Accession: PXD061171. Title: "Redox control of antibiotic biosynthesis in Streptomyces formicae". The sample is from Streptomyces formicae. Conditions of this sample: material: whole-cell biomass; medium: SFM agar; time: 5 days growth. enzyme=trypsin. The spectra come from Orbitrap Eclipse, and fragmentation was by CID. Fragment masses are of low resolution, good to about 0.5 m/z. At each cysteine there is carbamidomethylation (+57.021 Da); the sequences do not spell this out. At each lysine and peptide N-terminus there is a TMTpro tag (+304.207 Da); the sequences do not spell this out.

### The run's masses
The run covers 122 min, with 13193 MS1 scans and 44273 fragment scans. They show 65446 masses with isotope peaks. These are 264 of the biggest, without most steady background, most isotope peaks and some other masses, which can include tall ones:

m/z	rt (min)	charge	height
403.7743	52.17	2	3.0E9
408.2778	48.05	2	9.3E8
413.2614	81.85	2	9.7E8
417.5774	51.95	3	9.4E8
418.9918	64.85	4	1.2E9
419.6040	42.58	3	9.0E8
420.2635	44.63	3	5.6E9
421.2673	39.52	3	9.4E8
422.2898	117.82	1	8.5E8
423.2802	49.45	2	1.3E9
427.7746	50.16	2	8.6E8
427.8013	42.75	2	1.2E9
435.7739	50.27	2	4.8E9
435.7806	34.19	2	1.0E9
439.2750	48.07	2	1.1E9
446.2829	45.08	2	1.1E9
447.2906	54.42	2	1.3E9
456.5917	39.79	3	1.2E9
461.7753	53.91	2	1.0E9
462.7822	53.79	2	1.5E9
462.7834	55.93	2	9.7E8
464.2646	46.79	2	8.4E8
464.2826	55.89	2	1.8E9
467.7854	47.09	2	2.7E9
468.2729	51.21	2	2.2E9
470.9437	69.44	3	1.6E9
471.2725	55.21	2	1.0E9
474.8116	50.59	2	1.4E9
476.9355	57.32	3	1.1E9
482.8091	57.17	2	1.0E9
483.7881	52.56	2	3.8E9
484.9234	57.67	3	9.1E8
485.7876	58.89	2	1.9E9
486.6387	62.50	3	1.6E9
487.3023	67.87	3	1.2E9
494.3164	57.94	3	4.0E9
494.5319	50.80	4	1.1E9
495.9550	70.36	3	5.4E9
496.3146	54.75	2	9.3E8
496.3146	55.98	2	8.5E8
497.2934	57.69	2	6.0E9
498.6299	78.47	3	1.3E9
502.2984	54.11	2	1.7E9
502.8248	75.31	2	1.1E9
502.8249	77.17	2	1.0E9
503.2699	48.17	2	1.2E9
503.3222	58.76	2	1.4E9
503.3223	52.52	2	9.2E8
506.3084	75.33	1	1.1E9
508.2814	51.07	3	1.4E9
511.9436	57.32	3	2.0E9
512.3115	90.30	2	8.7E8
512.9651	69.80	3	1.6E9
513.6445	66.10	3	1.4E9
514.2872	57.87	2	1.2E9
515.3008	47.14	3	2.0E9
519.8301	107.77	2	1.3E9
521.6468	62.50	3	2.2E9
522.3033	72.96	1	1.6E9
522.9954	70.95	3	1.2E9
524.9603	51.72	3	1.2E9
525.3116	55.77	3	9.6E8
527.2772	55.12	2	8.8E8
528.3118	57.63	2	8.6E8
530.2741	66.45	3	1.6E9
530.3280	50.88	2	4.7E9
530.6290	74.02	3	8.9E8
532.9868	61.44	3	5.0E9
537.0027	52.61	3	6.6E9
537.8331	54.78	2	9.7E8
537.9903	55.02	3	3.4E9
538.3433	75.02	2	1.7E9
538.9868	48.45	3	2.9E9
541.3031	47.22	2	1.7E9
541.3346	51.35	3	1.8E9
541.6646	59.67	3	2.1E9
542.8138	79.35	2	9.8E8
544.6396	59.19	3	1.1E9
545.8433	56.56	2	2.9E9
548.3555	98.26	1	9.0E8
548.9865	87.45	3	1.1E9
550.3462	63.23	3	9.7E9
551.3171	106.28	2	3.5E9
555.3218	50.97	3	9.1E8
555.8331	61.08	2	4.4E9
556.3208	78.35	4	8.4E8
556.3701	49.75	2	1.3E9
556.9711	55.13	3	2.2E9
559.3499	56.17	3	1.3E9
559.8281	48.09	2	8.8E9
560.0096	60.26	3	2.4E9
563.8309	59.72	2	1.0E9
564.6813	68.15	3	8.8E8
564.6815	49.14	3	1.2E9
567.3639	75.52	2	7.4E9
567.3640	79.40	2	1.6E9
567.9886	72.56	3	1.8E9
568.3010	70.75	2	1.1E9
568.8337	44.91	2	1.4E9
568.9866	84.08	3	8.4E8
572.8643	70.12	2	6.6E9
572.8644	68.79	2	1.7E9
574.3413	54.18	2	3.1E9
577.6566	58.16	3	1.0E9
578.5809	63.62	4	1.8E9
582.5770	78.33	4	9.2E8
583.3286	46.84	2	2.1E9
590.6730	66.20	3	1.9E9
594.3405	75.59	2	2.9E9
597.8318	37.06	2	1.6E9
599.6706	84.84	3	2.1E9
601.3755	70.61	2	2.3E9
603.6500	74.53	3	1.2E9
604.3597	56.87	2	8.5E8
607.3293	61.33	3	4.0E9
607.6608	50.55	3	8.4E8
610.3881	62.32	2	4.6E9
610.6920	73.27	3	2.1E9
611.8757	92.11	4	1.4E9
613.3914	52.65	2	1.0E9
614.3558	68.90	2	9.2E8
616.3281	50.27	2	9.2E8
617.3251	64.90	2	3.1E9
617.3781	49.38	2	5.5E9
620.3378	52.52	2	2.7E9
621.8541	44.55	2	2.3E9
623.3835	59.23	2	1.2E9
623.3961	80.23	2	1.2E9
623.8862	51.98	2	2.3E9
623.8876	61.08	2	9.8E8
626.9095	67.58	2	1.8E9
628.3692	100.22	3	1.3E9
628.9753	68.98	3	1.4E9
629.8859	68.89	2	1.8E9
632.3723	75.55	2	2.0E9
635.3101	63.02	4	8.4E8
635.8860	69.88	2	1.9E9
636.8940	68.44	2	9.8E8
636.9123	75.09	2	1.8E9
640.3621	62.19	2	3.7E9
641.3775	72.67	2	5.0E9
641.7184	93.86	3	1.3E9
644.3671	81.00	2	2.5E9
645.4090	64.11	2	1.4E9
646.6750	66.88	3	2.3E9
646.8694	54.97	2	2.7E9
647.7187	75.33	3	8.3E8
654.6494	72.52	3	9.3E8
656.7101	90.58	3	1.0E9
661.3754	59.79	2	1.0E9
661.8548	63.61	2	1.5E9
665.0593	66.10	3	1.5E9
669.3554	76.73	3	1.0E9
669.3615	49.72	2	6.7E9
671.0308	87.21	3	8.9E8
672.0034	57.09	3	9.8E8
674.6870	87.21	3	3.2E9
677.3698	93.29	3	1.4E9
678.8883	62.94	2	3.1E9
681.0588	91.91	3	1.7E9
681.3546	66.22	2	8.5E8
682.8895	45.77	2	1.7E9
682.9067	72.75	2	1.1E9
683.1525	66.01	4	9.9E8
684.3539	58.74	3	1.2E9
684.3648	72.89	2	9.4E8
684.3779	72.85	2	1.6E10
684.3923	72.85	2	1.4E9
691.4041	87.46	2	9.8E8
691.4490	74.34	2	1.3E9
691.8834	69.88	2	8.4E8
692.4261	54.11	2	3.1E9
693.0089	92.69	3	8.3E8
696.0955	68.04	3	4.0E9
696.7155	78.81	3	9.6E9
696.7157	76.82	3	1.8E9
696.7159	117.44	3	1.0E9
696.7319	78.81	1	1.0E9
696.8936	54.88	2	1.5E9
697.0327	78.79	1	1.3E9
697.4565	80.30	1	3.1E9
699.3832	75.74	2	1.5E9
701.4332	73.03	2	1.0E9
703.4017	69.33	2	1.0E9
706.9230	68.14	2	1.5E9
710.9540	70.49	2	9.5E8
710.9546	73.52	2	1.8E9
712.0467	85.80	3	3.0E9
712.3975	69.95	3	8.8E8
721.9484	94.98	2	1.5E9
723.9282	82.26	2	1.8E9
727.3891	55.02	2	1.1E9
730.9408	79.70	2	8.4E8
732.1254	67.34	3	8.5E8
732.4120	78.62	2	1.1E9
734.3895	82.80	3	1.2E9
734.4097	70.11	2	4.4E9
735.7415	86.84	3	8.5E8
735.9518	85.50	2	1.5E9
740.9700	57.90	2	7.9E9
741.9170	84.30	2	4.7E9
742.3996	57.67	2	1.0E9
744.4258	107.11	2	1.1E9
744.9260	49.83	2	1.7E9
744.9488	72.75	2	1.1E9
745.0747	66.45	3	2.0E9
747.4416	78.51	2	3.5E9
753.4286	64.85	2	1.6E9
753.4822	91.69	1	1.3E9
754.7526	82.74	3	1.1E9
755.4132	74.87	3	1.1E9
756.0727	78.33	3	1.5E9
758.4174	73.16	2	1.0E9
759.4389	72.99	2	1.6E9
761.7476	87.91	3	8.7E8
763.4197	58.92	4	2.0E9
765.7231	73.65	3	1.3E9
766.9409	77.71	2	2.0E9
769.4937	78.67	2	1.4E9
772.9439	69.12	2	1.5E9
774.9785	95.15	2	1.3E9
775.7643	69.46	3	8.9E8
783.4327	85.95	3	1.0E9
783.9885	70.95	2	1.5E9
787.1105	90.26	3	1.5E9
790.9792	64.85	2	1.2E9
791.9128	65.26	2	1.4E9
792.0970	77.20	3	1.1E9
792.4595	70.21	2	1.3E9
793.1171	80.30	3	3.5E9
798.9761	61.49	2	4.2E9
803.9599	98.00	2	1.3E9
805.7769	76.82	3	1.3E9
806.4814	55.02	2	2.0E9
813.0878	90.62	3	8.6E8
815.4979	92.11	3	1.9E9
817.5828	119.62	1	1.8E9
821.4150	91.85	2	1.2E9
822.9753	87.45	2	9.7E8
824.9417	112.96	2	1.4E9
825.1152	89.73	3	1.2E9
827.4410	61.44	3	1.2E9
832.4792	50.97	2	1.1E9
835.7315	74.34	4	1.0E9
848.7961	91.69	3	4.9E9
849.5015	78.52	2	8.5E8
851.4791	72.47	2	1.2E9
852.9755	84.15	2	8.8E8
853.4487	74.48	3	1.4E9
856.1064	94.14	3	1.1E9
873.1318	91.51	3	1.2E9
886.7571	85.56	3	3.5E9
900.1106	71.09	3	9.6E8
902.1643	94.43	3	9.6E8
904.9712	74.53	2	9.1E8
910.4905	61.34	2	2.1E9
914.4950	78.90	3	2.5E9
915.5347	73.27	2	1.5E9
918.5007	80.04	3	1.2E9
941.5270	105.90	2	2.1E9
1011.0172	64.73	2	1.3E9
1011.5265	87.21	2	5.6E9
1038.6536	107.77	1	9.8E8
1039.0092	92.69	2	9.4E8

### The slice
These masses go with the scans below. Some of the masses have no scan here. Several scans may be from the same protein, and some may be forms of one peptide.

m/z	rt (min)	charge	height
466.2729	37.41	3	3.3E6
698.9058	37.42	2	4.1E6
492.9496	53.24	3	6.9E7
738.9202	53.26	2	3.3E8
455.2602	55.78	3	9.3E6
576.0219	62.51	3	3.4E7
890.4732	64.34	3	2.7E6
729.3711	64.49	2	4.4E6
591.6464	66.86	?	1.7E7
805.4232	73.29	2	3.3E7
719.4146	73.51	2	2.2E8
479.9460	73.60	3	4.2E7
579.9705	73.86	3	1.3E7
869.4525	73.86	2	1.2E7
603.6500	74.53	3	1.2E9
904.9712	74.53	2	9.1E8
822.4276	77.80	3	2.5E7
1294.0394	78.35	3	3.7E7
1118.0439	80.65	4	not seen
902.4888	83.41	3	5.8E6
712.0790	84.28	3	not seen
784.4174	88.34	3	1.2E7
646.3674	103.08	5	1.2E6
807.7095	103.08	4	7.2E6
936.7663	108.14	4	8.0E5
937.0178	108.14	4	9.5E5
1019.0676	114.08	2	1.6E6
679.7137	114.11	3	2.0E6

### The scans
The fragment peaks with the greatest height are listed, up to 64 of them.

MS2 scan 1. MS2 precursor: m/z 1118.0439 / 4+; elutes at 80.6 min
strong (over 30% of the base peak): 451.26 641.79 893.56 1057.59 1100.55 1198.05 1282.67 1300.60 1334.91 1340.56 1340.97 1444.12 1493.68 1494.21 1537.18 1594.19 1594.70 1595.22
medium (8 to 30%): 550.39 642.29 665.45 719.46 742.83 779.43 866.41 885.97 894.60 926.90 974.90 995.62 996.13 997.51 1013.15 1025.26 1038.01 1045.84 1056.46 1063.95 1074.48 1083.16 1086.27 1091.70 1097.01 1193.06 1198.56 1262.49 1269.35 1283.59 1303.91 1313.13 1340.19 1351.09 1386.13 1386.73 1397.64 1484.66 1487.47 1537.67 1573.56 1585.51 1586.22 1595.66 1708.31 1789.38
Call: TTIVFENSEATGNTTGM[+15.9949]PHTLTFDVSDPEYNNDVK - secure, 99%
Assigned peaks: 451.26 = y1, 550.39 = y2, 641.79 = y8++, 665.45 = y3, 719.46 = b4, 742.83 = y10++, 779.43 = y4, 866.41 = b5, 893.56 = y5, 894.60 = y5 isotope, 995.62 = b6, 1025.26 = y25+++, 1038.01 = b17++, 1056.46 = y6, 1091.70 = b7-H2O, 1198.05 = y18++, 1262.49 = b21++ or y19-H2O++, 1282.67 = y8, 1283.59 = y8 isotope, 1300.60 = y20++, 1303.91 = b22-H2O++, 1313.13 = b22++, 1351.09 = y21++, 1386.13 = b23++, 1397.64 = y9, 1444.12 = b24++, 1484.66 = y10, 1493.68 = b25++, 1537.18 = y25++ or b26++, 1585.51 = b27-H2O++, 1594.70 = b27++

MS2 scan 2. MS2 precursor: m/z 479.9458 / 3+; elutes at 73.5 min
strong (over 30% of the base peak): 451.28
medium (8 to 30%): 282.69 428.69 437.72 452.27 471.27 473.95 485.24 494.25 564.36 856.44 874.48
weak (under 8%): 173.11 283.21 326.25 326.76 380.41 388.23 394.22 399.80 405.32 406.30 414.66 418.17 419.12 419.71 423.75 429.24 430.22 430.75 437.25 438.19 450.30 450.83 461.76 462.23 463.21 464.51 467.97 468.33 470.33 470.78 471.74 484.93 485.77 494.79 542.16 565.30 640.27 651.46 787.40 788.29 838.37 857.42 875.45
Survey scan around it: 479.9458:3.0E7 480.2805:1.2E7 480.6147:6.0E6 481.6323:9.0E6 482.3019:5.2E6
Call: YGDFSLK - secure, 99%
Assigned peaks: 282.69 = y2++, 326.25 = y3++, 394.22 = b4++, 428.69 = b5-H2O++, 437.72 = b5++, 451.28 = y1, 452.27 = y1 isotope, 468.33 = b1, 473.95 = parent-H2O+++, 485.24 = b6-H2O++, 494.25 = b6++, 564.36 = y2, 565.30 = y2 isotope, 640.27 = b3, 651.46 = y3, 787.40 = b4, 788.29 = b4 isotope, 856.44 = b5-H2O, 857.42 = b5-H2O isotope, 874.48 = b5, 875.45 = b5 isotope

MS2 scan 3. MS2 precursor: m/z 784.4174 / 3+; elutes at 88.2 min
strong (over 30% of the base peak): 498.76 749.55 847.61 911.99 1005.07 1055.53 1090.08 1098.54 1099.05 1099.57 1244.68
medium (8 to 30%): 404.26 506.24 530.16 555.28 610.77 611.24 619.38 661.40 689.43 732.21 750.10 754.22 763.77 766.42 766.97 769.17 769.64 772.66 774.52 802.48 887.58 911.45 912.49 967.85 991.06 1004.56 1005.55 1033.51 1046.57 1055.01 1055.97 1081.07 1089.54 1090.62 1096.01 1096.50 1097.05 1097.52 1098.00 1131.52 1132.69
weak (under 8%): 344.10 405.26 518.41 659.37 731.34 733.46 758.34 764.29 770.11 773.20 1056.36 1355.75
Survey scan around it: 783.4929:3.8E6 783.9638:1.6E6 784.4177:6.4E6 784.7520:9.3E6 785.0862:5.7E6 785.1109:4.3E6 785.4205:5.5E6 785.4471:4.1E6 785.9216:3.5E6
Call: INELIEDEKEWTSH - secure, 99%
Assigned peaks: 344.10 = y3, 530.16 = y4, 611.24 = y7++, 659.37 = y5, 661.40 = b3, 774.52 = b4, 887.58 = b5, 911.99 = b10++, 967.85 = y13++, 1004.56 = b11++, 1055.53 = b12++, 1089.54 = b13-H2O++, 1099.05 = b13++, 1131.52 = b7

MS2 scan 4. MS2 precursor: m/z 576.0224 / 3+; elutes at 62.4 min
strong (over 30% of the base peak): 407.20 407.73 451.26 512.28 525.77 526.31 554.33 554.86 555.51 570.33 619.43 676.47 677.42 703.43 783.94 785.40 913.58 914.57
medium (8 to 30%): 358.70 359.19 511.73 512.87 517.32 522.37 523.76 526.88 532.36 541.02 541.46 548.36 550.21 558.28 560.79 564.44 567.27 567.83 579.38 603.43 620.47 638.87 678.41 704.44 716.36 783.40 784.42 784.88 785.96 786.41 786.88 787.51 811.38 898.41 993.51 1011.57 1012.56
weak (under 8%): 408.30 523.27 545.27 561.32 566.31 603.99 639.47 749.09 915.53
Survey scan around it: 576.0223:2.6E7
Call: LVGEPLHGPAK - secure, 99%
Assigned peaks: 407.20 = y5++, 451.26 = y1, 512.28 = y7++, 522.37 = y2, 523.27 = y2 isotope, 525.77 = b7++, 545.27 = b8-H2O++, 554.33 = b8++, 570.33 = parent-H2O+++, 619.43 = y3, 620.47 = y3 isotope, 676.47 = y4, 677.42 = y4 isotope, 703.43 = b4, 704.44 = b4 isotope, 913.58 = b6, 914.57 = b6 isotope

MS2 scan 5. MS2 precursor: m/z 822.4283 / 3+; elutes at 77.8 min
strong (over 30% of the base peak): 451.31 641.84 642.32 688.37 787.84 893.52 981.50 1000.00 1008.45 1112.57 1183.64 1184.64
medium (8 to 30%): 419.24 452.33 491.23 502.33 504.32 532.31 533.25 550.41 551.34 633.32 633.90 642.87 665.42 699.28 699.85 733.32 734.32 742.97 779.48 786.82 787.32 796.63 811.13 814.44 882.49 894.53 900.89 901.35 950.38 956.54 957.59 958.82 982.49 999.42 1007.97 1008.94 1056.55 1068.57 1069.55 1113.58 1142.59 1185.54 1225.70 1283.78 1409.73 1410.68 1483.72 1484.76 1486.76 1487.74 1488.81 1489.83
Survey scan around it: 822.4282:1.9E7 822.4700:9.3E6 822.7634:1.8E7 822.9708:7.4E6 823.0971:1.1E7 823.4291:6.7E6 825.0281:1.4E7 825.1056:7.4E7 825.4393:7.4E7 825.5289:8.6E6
Against scan 1, this peptide measures about 2003.88 Da lighter. Shared peaks include scan 1's y2, y3, y4, y5, y6, y8++, y10 and y10++.
Call: TLTFDVSDPEYNNDVK - secure, 99%
Assigned peaks: 451.31 = y1, 452.33 = y1 isotope, 550.41 = y2, 551.34 = y2 isotope, 641.84 = y8++, 665.42 = y3, 699.28 = y9++, 742.97 = y10++, 779.48 = y4, 786.82 = b11++, 882.49 = b5, 893.52 = y5, 894.53 = y5 isotope, 900.89 = b13++, 981.50 = b6, 982.49 = b6 isotope, 1008.45 = b15++, 1056.55 = y6, 1068.57 = b7, 1183.64 = b8, 1184.64 = b8 isotope, 1409.73 = b10, 1484.76 = y10

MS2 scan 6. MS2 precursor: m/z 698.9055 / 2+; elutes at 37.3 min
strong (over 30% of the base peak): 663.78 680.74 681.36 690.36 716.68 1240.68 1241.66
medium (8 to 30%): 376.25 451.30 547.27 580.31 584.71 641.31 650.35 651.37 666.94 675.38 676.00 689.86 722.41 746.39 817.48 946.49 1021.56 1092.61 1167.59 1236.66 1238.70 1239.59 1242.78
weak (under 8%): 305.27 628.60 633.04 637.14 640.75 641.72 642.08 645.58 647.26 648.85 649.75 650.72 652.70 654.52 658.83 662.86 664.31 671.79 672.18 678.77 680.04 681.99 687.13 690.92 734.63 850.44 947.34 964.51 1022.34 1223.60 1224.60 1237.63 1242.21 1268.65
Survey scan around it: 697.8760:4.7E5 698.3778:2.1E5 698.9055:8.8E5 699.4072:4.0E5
Call: AGNQAAEK - secure, 99%
Assigned peaks: 376.25 = b1, 451.30 = y1, 547.27 = b3, 580.31 = y2, 651.37 = y3, 675.38 = b4, 690.36 = parent-H2O++, 722.41 = y4, 746.39 = b5, 817.48 = b6, 850.44 = y5, 946.49 = b7, 947.34 = b7 isotope, 964.51 = y6, 1021.56 = y7

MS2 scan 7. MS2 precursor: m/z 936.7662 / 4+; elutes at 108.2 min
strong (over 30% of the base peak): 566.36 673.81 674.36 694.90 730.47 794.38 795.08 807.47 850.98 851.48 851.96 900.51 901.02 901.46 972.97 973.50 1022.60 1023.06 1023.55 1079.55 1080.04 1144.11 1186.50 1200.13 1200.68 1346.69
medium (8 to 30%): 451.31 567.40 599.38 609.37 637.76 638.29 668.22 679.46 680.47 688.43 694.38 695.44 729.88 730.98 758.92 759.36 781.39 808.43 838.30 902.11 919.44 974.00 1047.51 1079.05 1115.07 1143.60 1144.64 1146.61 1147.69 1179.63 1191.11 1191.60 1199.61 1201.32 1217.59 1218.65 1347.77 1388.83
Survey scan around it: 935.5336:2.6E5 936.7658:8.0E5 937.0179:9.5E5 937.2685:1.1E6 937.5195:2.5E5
Call: AATQEEIVAGLAEIVNEIAGIPVEDVQ[+0.9840]LDK - favoured, 70%; or AATQEEIVAGLAEIVN[+0.9840]EIAGIPVEDVQLDK - outside chance, 15%
Assigned peaks for the leading candidate: 451.31 = y1, 566.36 = y2, 567.40 = y2 isotope, 674.36 = y9++, 679.46 = y3, 900.51 = b15++, 973.50 = y15++, 1023.06 = y16++, 1047.51 = b7, 1079.55 = y17++, 1144.11 = y18++, 1146.61 = b8, 1179.63 = y19++, 1199.61 = b9-H2O or b21++, 1217.59 = b9

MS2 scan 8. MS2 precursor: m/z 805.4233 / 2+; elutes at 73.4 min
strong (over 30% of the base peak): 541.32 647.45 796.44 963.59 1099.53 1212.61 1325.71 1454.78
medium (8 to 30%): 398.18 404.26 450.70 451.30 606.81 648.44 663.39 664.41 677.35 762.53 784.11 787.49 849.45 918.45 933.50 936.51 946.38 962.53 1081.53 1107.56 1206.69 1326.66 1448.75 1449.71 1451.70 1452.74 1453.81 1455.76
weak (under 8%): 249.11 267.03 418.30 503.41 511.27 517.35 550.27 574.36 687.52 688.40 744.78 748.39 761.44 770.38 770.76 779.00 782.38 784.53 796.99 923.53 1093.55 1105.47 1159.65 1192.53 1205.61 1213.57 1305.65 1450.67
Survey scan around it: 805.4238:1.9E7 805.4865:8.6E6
Call: TVGDATSYILEH - secure, 98%
Assigned peaks: 267.03 = y2-H2O, 398.18 = y3, 511.27 = y4, 677.35 = b4, 748.39 = b5, 761.44 = y6, 796.44 = parent-H2O++, 849.45 = b6, 918.45 = b7-H2O, 933.50 = y8, 936.51 = b7, 1081.53 = b8-H2O, 1099.53 = b8, 1105.47 = y10, 1212.61 = b9, 1213.57 = b9 isotope, 1325.71 = b10, 1326.66 = b10 isotope, 1454.78 = b11, 1455.76 = b11 isotope

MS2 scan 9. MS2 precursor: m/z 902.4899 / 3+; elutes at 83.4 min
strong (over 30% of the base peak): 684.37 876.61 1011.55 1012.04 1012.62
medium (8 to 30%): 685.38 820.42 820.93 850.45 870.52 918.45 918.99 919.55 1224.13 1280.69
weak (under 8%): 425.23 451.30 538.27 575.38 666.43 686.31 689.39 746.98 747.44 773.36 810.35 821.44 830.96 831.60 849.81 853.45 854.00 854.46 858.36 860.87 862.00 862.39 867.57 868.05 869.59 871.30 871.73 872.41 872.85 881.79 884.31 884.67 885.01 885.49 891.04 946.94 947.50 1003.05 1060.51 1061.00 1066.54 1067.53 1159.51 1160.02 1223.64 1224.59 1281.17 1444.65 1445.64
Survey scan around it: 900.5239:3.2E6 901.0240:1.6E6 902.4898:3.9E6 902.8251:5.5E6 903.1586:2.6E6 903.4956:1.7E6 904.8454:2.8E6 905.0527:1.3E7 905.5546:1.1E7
Call: SIDKPEVDFPVGEPPTELQ - secure, 99%
Assigned peaks: 575.38 = b5++, 684.37 = y6, 685.38 = y6 isotope, 689.39 = b7++, 746.98 = b8++, 820.93 = b9++, 853.45 = y8-NH3, 870.52 = y8, 918.99 = b11++, 1012.04 = b13++, 1066.54 = y10, 1224.13 = b17++, 1280.69 = b18++

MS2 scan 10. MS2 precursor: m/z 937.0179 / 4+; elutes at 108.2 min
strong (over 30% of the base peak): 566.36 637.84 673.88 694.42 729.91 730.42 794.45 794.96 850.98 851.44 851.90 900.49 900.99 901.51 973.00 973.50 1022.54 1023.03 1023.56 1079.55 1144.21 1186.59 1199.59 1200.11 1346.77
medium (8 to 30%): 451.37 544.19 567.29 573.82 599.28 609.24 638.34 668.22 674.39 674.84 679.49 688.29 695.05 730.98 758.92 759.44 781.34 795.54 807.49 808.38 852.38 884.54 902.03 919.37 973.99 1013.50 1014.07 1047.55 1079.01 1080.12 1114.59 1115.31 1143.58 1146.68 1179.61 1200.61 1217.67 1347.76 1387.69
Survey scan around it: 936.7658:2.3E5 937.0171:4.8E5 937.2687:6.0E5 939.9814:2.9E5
Call: AATQEEIVAGLAEIVN[+0.9840]EIAGIPVEDVQLDK picked at isotope +1 - uncertain, 55%; or AATQEEIVAGLAEIVNEIAGIPVEDVQ[+0.9840]LDK picked at isotope +1 - outside chance, 35%
Assigned peaks for the leading candidate: 451.37 = y1, 566.36 = y2, 567.29 = y2 isotope, 673.88 = y9++, 679.49 = y3, 758.92 = y11++, 794.45 = y12++ or b13++, 807.49 = y4, 808.38 = y4 isotope, 850.98 = y13++ or b14++, 900.49 = b15++, 973.00 = y15++, 1013.50 = b17-H2O++ or y16-H2O++, 1022.54 = y16++ or b17++, 1047.55 = b7, 1079.01 = y17++ or b18++, 1114.59 = b19++, 1143.58 = y18++ or b20++, 1146.68 = b8, 1179.61 = y19++, 1200.11 = b21++, 1217.67 = b9, 1346.77 = y9, 1347.76 = y9 isotope, 1387.69 = b11

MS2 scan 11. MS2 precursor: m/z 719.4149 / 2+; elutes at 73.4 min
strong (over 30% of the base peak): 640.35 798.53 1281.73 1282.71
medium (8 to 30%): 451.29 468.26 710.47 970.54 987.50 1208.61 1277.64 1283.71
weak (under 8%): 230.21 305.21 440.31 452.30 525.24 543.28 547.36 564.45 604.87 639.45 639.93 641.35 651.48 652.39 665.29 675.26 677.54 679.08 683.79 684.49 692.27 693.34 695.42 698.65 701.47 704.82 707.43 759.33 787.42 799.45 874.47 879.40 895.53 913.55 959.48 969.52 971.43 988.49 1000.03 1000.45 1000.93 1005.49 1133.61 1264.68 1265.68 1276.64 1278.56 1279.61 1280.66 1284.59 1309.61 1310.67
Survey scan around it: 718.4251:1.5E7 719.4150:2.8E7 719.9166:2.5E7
The same neutral mass as scan 2, at another charge and at about the same time. Recurring here: scan 2's b1, b3, b4, b5, y1, y2 and y3.
Call: YGDFSLK - secure, 99%
Assigned peaks: 440.31 = a1, 451.29 = y1, 452.30 = y1 isotope, 468.26 = b1, 547.36 = y2-NH3, 564.45 = y2, 640.35 = b3, 641.35 = b3 isotope, 651.48 = y3, 652.39 = y3 isotope, 710.47 = parent-H2O++, 787.42 = b4, 798.53 = y4, 799.45 = y4 isotope, 874.47 = b5, 913.55 = y5, 969.52 = b6-H2O, 970.54 = y6, 971.43 = y6 isotope, 987.50 = b6, 988.49 = b6 isotope

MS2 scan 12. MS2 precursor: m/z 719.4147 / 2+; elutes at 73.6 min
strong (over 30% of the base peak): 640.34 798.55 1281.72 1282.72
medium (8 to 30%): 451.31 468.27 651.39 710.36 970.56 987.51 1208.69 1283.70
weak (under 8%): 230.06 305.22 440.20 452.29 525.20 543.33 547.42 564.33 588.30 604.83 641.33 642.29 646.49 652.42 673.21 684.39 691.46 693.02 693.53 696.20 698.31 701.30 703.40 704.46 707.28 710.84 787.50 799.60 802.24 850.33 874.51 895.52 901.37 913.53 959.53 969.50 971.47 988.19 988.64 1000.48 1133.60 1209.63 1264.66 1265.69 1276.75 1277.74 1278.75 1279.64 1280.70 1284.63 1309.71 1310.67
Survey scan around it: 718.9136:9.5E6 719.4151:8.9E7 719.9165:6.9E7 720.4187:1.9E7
The same precursor as scan 11 and at about the same time. Recurring here: that scan's b5, b6, y1, y2, y3, y4, y5 and y6.
Call: YGDFSLK - secure, 99%
Assigned peaks: 440.20 = a1, 451.31 = y1, 452.29 = y1 isotope, 468.27 = b1, 564.33 = y2, 640.34 = b3, 641.33 = b3 isotope, 651.39 = y3, 652.42 = y3 isotope, 710.36 = parent-H2O++, 787.50 = b4, 798.55 = y4, 799.60 = y4 isotope, 874.51 = b5, 913.53 = y5, 969.50 = b6-H2O, 970.56 = y6, 971.47 = y6 isotope, 987.51 = b6

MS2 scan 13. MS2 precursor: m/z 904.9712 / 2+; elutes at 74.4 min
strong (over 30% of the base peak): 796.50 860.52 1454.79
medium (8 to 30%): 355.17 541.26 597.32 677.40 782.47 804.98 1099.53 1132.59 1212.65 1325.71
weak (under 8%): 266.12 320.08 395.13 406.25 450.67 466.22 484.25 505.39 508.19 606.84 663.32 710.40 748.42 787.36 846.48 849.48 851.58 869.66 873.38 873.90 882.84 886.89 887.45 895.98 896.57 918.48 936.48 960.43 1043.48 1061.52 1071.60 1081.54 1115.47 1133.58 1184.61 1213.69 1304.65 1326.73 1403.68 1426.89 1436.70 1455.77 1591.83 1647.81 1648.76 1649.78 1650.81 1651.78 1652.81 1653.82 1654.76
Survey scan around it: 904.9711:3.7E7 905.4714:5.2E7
Relative to scan 8, this peptide measures about 199.10 Da heavier. Recurring here: that scan's b4, b5, b6, b7, b8, b9, b10 and b11. Shifted by that mass: scan 8's y3 to 597.32 (y5 here), y4 to 710.40 (y6 here), y6 to 960.43 (y8 here), y8 to 1132.59 (y10 here), y10 to 1304.65 (y12 here).
Call: TVGDATSYILEHQA - secure, 99%
Assigned peaks: 355.17 = y3, 406.25 = b1, 466.22 = y4-H2O, 484.25 = y4, 505.39 = b2, 597.32 = y5, 677.40 = b4, 710.40 = y6, 748.42 = b5, 796.50 = b12++, 849.48 = b6, 860.52 = b13++, 895.98 = parent-H2O++, 918.48 = b7-H2O, 936.48 = b7, 960.43 = y8, 1043.48 = y9-H2O, 1081.54 = b8-H2O, 1099.53 = b8, 1132.59 = y10, 1133.58 = y10 isotope, 1212.65 = b9, 1213.69 = b9 isotope, 1304.65 = y12, 1325.71 = b10, 1326.73 = b10 isotope, 1403.68 = y13, 1436.70 = b11-H2O, 1454.79 = b11, 1455.77 = b11 isotope, 1591.83 = b12

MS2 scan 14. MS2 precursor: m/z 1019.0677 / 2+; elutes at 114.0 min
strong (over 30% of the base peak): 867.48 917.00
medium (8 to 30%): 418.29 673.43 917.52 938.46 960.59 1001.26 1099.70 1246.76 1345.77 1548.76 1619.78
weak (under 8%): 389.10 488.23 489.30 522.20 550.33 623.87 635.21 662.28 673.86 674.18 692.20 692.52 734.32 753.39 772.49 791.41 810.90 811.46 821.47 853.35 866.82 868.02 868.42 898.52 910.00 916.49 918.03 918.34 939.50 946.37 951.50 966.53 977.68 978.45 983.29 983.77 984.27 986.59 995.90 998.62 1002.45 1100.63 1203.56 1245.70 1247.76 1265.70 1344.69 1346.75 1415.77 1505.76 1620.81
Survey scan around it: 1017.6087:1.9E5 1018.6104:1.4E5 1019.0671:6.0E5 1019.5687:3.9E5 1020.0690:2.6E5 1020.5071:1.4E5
Call: IAPGETLIFVCDLVSV - secure, 99%
Assigned peaks: 418.29 = b1, 489.30 = b2, 692.20 = y6, 791.41 = y7, 938.46 = y8, 939.50 = y8 isotope, 986.59 = b7, 1099.70 = b8, 1100.63 = b8 isotope, 1246.76 = b9, 1247.76 = b9 isotope, 1345.77 = b10, 1346.75 = b10 isotope, 1505.76 = b11, 1548.76 = y14, 1619.78 = y15, 1620.81 = b12

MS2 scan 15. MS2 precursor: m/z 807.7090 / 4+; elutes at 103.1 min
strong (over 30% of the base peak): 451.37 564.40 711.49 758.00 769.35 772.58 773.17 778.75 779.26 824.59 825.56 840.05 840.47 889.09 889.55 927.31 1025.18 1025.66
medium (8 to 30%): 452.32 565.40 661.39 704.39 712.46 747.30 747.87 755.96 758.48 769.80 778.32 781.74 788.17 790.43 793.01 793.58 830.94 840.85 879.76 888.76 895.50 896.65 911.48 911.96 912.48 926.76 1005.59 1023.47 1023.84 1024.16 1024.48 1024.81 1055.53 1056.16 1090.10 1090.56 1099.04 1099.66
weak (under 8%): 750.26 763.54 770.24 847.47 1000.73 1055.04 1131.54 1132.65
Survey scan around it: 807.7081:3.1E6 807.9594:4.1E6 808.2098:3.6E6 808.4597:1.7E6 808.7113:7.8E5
Against scan 3, the neutral mass is about 876.58 Da heavier. Shared peaks include scan 3's b3, b7 and b12++.
Call: INELIEDEKEWTSHALFLK - secure, 99%
Assigned peaks: 451.37 = y1, 452.32 = y1 isotope, 564.40 = y2, 565.40 = y2 isotope, 661.39 = b3, 704.39 = y9++, 711.49 = y3, 712.46 = y3 isotope, 778.75 = b14+++, 824.59 = y4, 840.05 = b16+++, 847.47 = b9++, 889.09 = b17+++, 895.50 = y5, 896.65 = y5 isotope, 911.48 = b10++, 1055.04 = b12++, 1131.54 = b7

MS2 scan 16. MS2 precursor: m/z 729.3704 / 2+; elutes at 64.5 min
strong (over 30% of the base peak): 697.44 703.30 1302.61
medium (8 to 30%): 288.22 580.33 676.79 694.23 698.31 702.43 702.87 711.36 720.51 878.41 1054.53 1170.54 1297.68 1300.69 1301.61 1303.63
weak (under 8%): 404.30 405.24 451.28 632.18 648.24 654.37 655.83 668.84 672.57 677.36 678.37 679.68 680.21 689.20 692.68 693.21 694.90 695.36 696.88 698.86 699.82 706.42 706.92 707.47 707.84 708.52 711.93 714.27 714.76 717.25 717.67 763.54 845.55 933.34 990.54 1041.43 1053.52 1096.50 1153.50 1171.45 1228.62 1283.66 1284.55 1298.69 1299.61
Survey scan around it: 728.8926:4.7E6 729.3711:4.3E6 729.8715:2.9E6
Call: GTWNDYEIR - secure, 99%
Assigned peaks: 288.22 = y2, 580.33 = y4, 677.36 = y5-H2O, 720.51 = parent-H2O++, 763.54 = b4, 878.41 = b5, 1041.43 = b6, 1096.50 = y8, 1153.50 = b7-NH3, 1170.54 = b7, 1171.45 = b7 isotope, 1283.66 = b8, 1284.55 = b8 isotope

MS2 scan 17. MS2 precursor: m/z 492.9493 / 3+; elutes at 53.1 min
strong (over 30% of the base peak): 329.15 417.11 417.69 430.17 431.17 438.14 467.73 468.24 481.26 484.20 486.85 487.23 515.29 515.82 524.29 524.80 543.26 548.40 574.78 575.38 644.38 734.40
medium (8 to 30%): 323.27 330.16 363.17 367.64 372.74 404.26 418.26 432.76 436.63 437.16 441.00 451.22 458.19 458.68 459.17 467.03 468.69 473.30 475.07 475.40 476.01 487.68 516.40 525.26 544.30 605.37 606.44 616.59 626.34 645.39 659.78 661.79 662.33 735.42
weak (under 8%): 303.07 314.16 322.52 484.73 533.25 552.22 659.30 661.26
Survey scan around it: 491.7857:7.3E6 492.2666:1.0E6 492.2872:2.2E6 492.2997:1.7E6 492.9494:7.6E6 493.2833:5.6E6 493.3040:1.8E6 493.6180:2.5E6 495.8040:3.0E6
Call: QTAEVTLTPGR - secure, 99%
Assigned peaks: 322.52 = y6++, 329.15 = y3, 417.11 = b5++, 430.17 = y4, 436.63 = y8++, 467.73 = b6++, 487.23 = parent-H2O+++, 524.80 = b7++, 543.26 = y5, 544.30 = y5 isotope, 574.78 = b8++, 605.37 = b3, 644.38 = y6, 645.39 = y6 isotope, 734.40 = b4

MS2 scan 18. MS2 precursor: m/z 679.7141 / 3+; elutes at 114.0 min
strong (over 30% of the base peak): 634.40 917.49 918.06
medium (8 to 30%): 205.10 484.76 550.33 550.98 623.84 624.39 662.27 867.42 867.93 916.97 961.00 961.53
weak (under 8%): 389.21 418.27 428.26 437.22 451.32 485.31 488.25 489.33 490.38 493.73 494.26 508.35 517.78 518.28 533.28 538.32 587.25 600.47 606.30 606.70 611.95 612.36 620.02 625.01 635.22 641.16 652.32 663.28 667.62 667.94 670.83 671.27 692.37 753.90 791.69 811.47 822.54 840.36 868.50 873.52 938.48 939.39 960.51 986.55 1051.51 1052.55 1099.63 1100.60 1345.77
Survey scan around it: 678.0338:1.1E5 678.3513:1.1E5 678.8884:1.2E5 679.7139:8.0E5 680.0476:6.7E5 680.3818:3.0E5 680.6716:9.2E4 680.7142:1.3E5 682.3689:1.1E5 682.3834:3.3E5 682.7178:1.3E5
The same neutral mass as scan 14, at another charge and at about the same time. The peaks in common include that scan's b1, b2, b7, b8, b10, y6 and y8.
Call: IAPGETLIFVCDLVSV - probable, 90%
Assigned peaks: 205.10 = y2, 418.27 = b1, 489.33 = b2, 550.33 = b8++, 623.84 = b9++, 692.37 = y6, 867.93 = b13++, 873.52 = b6, 917.49 = b14++, 938.48 = y8, 961.00 = b15++, 986.55 = b7, 1051.51 = y9, 1099.63 = b8, 1100.60 = b8 isotope, 1345.77 = b10

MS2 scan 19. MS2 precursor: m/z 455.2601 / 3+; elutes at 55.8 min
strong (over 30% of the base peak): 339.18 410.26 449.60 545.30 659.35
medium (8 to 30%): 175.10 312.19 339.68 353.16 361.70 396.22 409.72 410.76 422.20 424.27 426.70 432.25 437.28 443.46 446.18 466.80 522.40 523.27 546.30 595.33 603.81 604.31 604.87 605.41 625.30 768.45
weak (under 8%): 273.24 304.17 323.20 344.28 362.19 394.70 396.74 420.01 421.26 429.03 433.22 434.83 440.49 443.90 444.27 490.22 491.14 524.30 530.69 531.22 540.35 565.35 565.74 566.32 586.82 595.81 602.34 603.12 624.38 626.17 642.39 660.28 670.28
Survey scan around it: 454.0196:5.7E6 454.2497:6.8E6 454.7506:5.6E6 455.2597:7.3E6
Call: GGWVDALVSR - uncertain, 60%
Assigned peaks: 175.10 = y1, 273.24 = y5++, 362.19 = b1, 410.26 = b5++, 446.18 = b6++, 449.60 = parent-H2O+++, 545.30 = y5, 546.30 = y5 isotope, 595.33 = b9++, 605.41 = b3

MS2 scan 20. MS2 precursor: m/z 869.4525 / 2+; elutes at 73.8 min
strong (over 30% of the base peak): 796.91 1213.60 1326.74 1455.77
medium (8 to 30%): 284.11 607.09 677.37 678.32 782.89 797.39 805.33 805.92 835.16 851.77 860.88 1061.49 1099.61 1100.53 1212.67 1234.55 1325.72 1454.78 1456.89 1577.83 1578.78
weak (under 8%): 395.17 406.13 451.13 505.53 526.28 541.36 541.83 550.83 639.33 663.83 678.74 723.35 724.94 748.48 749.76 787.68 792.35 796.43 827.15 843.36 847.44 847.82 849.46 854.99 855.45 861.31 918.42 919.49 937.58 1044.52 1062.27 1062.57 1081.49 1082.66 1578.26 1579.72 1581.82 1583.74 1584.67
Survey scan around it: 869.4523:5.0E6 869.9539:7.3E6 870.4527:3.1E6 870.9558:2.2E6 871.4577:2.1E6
Compared with scan 13, this peptide measures about 71.04 Da lighter. The peaks in common include that scan's b4, b5, b6, b8, b9, b10, b11 and b12++. Moved by the same mass: scan 13's y3 to 284.11 (y2 here), y5 to 526.28 (y4 here), y6 to 639.33 (y5 here), y10 to 1061.49 (y9 here).
Call: TVGDATSYILEHQ - secure, 99%
Assigned peaks: 284.11 = y2, 395.17 = y3-H2O, 406.13 = b1, 526.28 = y4, 639.33 = y5, 677.37 = b4, 678.32 = b4 isotope, 748.48 = b5, 796.91 = b12++, 849.46 = b6, 918.42 = b7-H2O, 1044.52 = y9-NH3, 1061.49 = y9, 1081.49 = b8-H2O, 1099.61 = b8, 1212.67 = b9, 1325.72 = b10, 1454.78 = b11

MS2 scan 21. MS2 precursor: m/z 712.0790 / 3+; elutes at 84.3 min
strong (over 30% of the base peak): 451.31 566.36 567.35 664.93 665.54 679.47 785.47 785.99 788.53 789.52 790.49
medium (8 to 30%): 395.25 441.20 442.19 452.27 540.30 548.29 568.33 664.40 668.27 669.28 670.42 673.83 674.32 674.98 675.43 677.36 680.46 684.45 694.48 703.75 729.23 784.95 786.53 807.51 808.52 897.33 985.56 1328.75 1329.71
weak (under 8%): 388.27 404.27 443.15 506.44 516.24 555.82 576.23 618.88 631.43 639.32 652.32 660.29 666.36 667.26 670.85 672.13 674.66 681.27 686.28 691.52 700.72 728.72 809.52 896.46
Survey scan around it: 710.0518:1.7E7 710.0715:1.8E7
Call: EIAGIPVEDVQLDK - secure, 99%
Assigned peaks: 404.27 = y4++, 451.31 = y1, 452.27 = y1 isotope, 548.29 = b8-H2O++ or y2-H2O, 566.36 = y2, 567.35 = y2 isotope, 664.40 = b10++, 674.32 = y9++, 679.47 = y3, 728.72 = b11++, 784.95 = b12++, 788.53 = b5, 807.51 = y4, 1328.75 = y9-H2O, 1329.71 = y9-H2O isotope

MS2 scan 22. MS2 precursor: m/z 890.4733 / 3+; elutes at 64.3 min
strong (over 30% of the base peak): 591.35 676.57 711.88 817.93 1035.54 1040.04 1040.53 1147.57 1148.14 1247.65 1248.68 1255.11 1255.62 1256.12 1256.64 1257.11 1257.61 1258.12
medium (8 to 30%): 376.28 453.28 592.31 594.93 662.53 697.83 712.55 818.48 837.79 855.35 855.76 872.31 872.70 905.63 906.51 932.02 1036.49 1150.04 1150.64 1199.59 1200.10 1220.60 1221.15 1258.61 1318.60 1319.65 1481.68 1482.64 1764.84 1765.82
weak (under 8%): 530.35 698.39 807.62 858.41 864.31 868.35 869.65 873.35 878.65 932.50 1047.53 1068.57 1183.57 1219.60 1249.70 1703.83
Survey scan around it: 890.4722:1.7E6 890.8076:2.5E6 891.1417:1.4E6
Call: APKPGEYAPDEVTDGYVPR - secure, 99%
Assigned peaks: 376.28 = b1, 453.28 = b3++, 530.35 = b5++, 591.35 = y5, 592.31 = y5 isotope, 594.93 = b6++, 676.57 = b7++, 711.88 = b8++, 817.93 = b10++, 905.63 = b3, 906.51 = y8, 932.02 = b12++, 1035.54 = y9, 1036.49 = y9 isotope, 1040.04 = b14++, 1068.57 = b15++, 1147.57 = y18++, 1150.04 = b16++, 1199.59 = b17++, 1247.65 = y11, 1248.68 = y11 isotope, 1318.60 = y12, 1319.65 = y12 isotope, 1481.68 = y13, 1482.64 = y13 isotope, 1764.84 = y16, 1765.82 = y16 isotope

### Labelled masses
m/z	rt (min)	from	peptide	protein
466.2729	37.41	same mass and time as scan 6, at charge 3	AGNQAAEK	Glycosyl hydrolase (A0A291QJS6)
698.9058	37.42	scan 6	AGNQAAEK	Glycosyl hydrolase (A0A291QJS6)
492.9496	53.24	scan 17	QTAEVTLTPGR	Glycosyl hydrolase (A0A291QJS6)
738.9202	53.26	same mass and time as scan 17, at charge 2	QTAEVTLTPGR	Glycosyl hydrolase (A0A291QJS6)
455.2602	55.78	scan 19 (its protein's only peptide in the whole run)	GGWVDALVSR (uncertain)	Dipeptide transport system permease protein DppC (A0A291QDX4), if the peptide is right (rests on one peptide)
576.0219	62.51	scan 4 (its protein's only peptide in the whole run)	LVGEPLHGPAK	Phosphoserine phosphatase (A0A291QDM8) (rests on one peptide)
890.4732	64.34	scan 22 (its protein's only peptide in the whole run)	APKPGEYAPDEVTDGYVPR	Uncharacterized protein (A0A291QE59) (rests on one peptide)
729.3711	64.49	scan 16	GTWNDYEIR	Glycosyl hydrolase (A0A291QJS6)
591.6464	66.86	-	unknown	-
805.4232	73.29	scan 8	TVGDATSYILEH	acpP
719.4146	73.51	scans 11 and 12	YGDFSLK	Glycosyl hydrolase (A0A291QJS6)
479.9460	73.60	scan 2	YGDFSLK	Glycosyl hydrolase (A0A291QJS6)
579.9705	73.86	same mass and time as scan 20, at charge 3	TVGDATSYILEHQ	acpP
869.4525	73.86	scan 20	TVGDATSYILEHQ	acpP
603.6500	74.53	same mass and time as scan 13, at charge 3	TVGDATSYILEHQA	acpP
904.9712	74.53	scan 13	TVGDATSYILEHQA	acpP
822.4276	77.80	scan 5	TLTFDVSDPEYNNDVK	Glycosyl hydrolase (A0A291QJS6)
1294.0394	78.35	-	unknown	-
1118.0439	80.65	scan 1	TTIVFENSEATGNTTGM[+15.9949]PHTLTFDVSDPEYNNDVK	Glycosyl hydrolase (A0A291QJS6)
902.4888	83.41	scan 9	SIDKPEVDFPVGEPPTELQ	Peptidyl-prolyl cis-trans isomerase (A0A291Q4K1)
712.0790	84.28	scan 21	EIAGIPVEDVQLDK	acpP
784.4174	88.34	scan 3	INELIEDEKEWTSH	Glycosyl hydrolase (A0A291QJS6)
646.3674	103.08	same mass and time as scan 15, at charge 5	INELIEDEKEWTSHALFLK	Glycosyl hydrolase (A0A291QJS6)
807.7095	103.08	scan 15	INELIEDEKEWTSHALFLK	Glycosyl hydrolase (A0A291QJS6)
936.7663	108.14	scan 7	AATQEEIVAGLAEIVNEIAGIPVEDVQ[+0.9840]LDK (site uncertain)	acpP
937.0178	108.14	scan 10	AATQEEIVAGLAEIVN[+0.9840]EIAGIPVEDVQLDK picked at isotope +1 (uncertain)	acpP
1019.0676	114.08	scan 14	IAPGETLIFVCDLVSV	Peptidyl-prolyl cis-trans isomerase (A0A291Q4K1)
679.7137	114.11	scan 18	IAPGETLIFVCDLVSV	Peptidyl-prolyl cis-trans isomerase (A0A291Q4K1)

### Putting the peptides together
- Scans 1, 2, 3, 5, 6, 11, 12, 15, 16 and 17: 8 peptides of Glycosyl hydrolase (KY5_7052c, A0A291QJS6). These scans cover residues 70-104, 119-129, 324-331, 471-489, 579-585 and 662-670 of its 737 residues.
- Scans 7, 8, 10, 13, 20 and 21: 5 peptides of Acyl carrier protein (acpP, A0A291Q7K8). These scans cover residues 2-31 and 69-82 of its 82 residues.
- Scans 9, 14 and 18: 2 peptides of Peptidyl-prolyl cis-trans isomerase (KY5_1440c, A0A291Q4K1). These scans cover residues 2-20 and 109-124 of its 124 residues.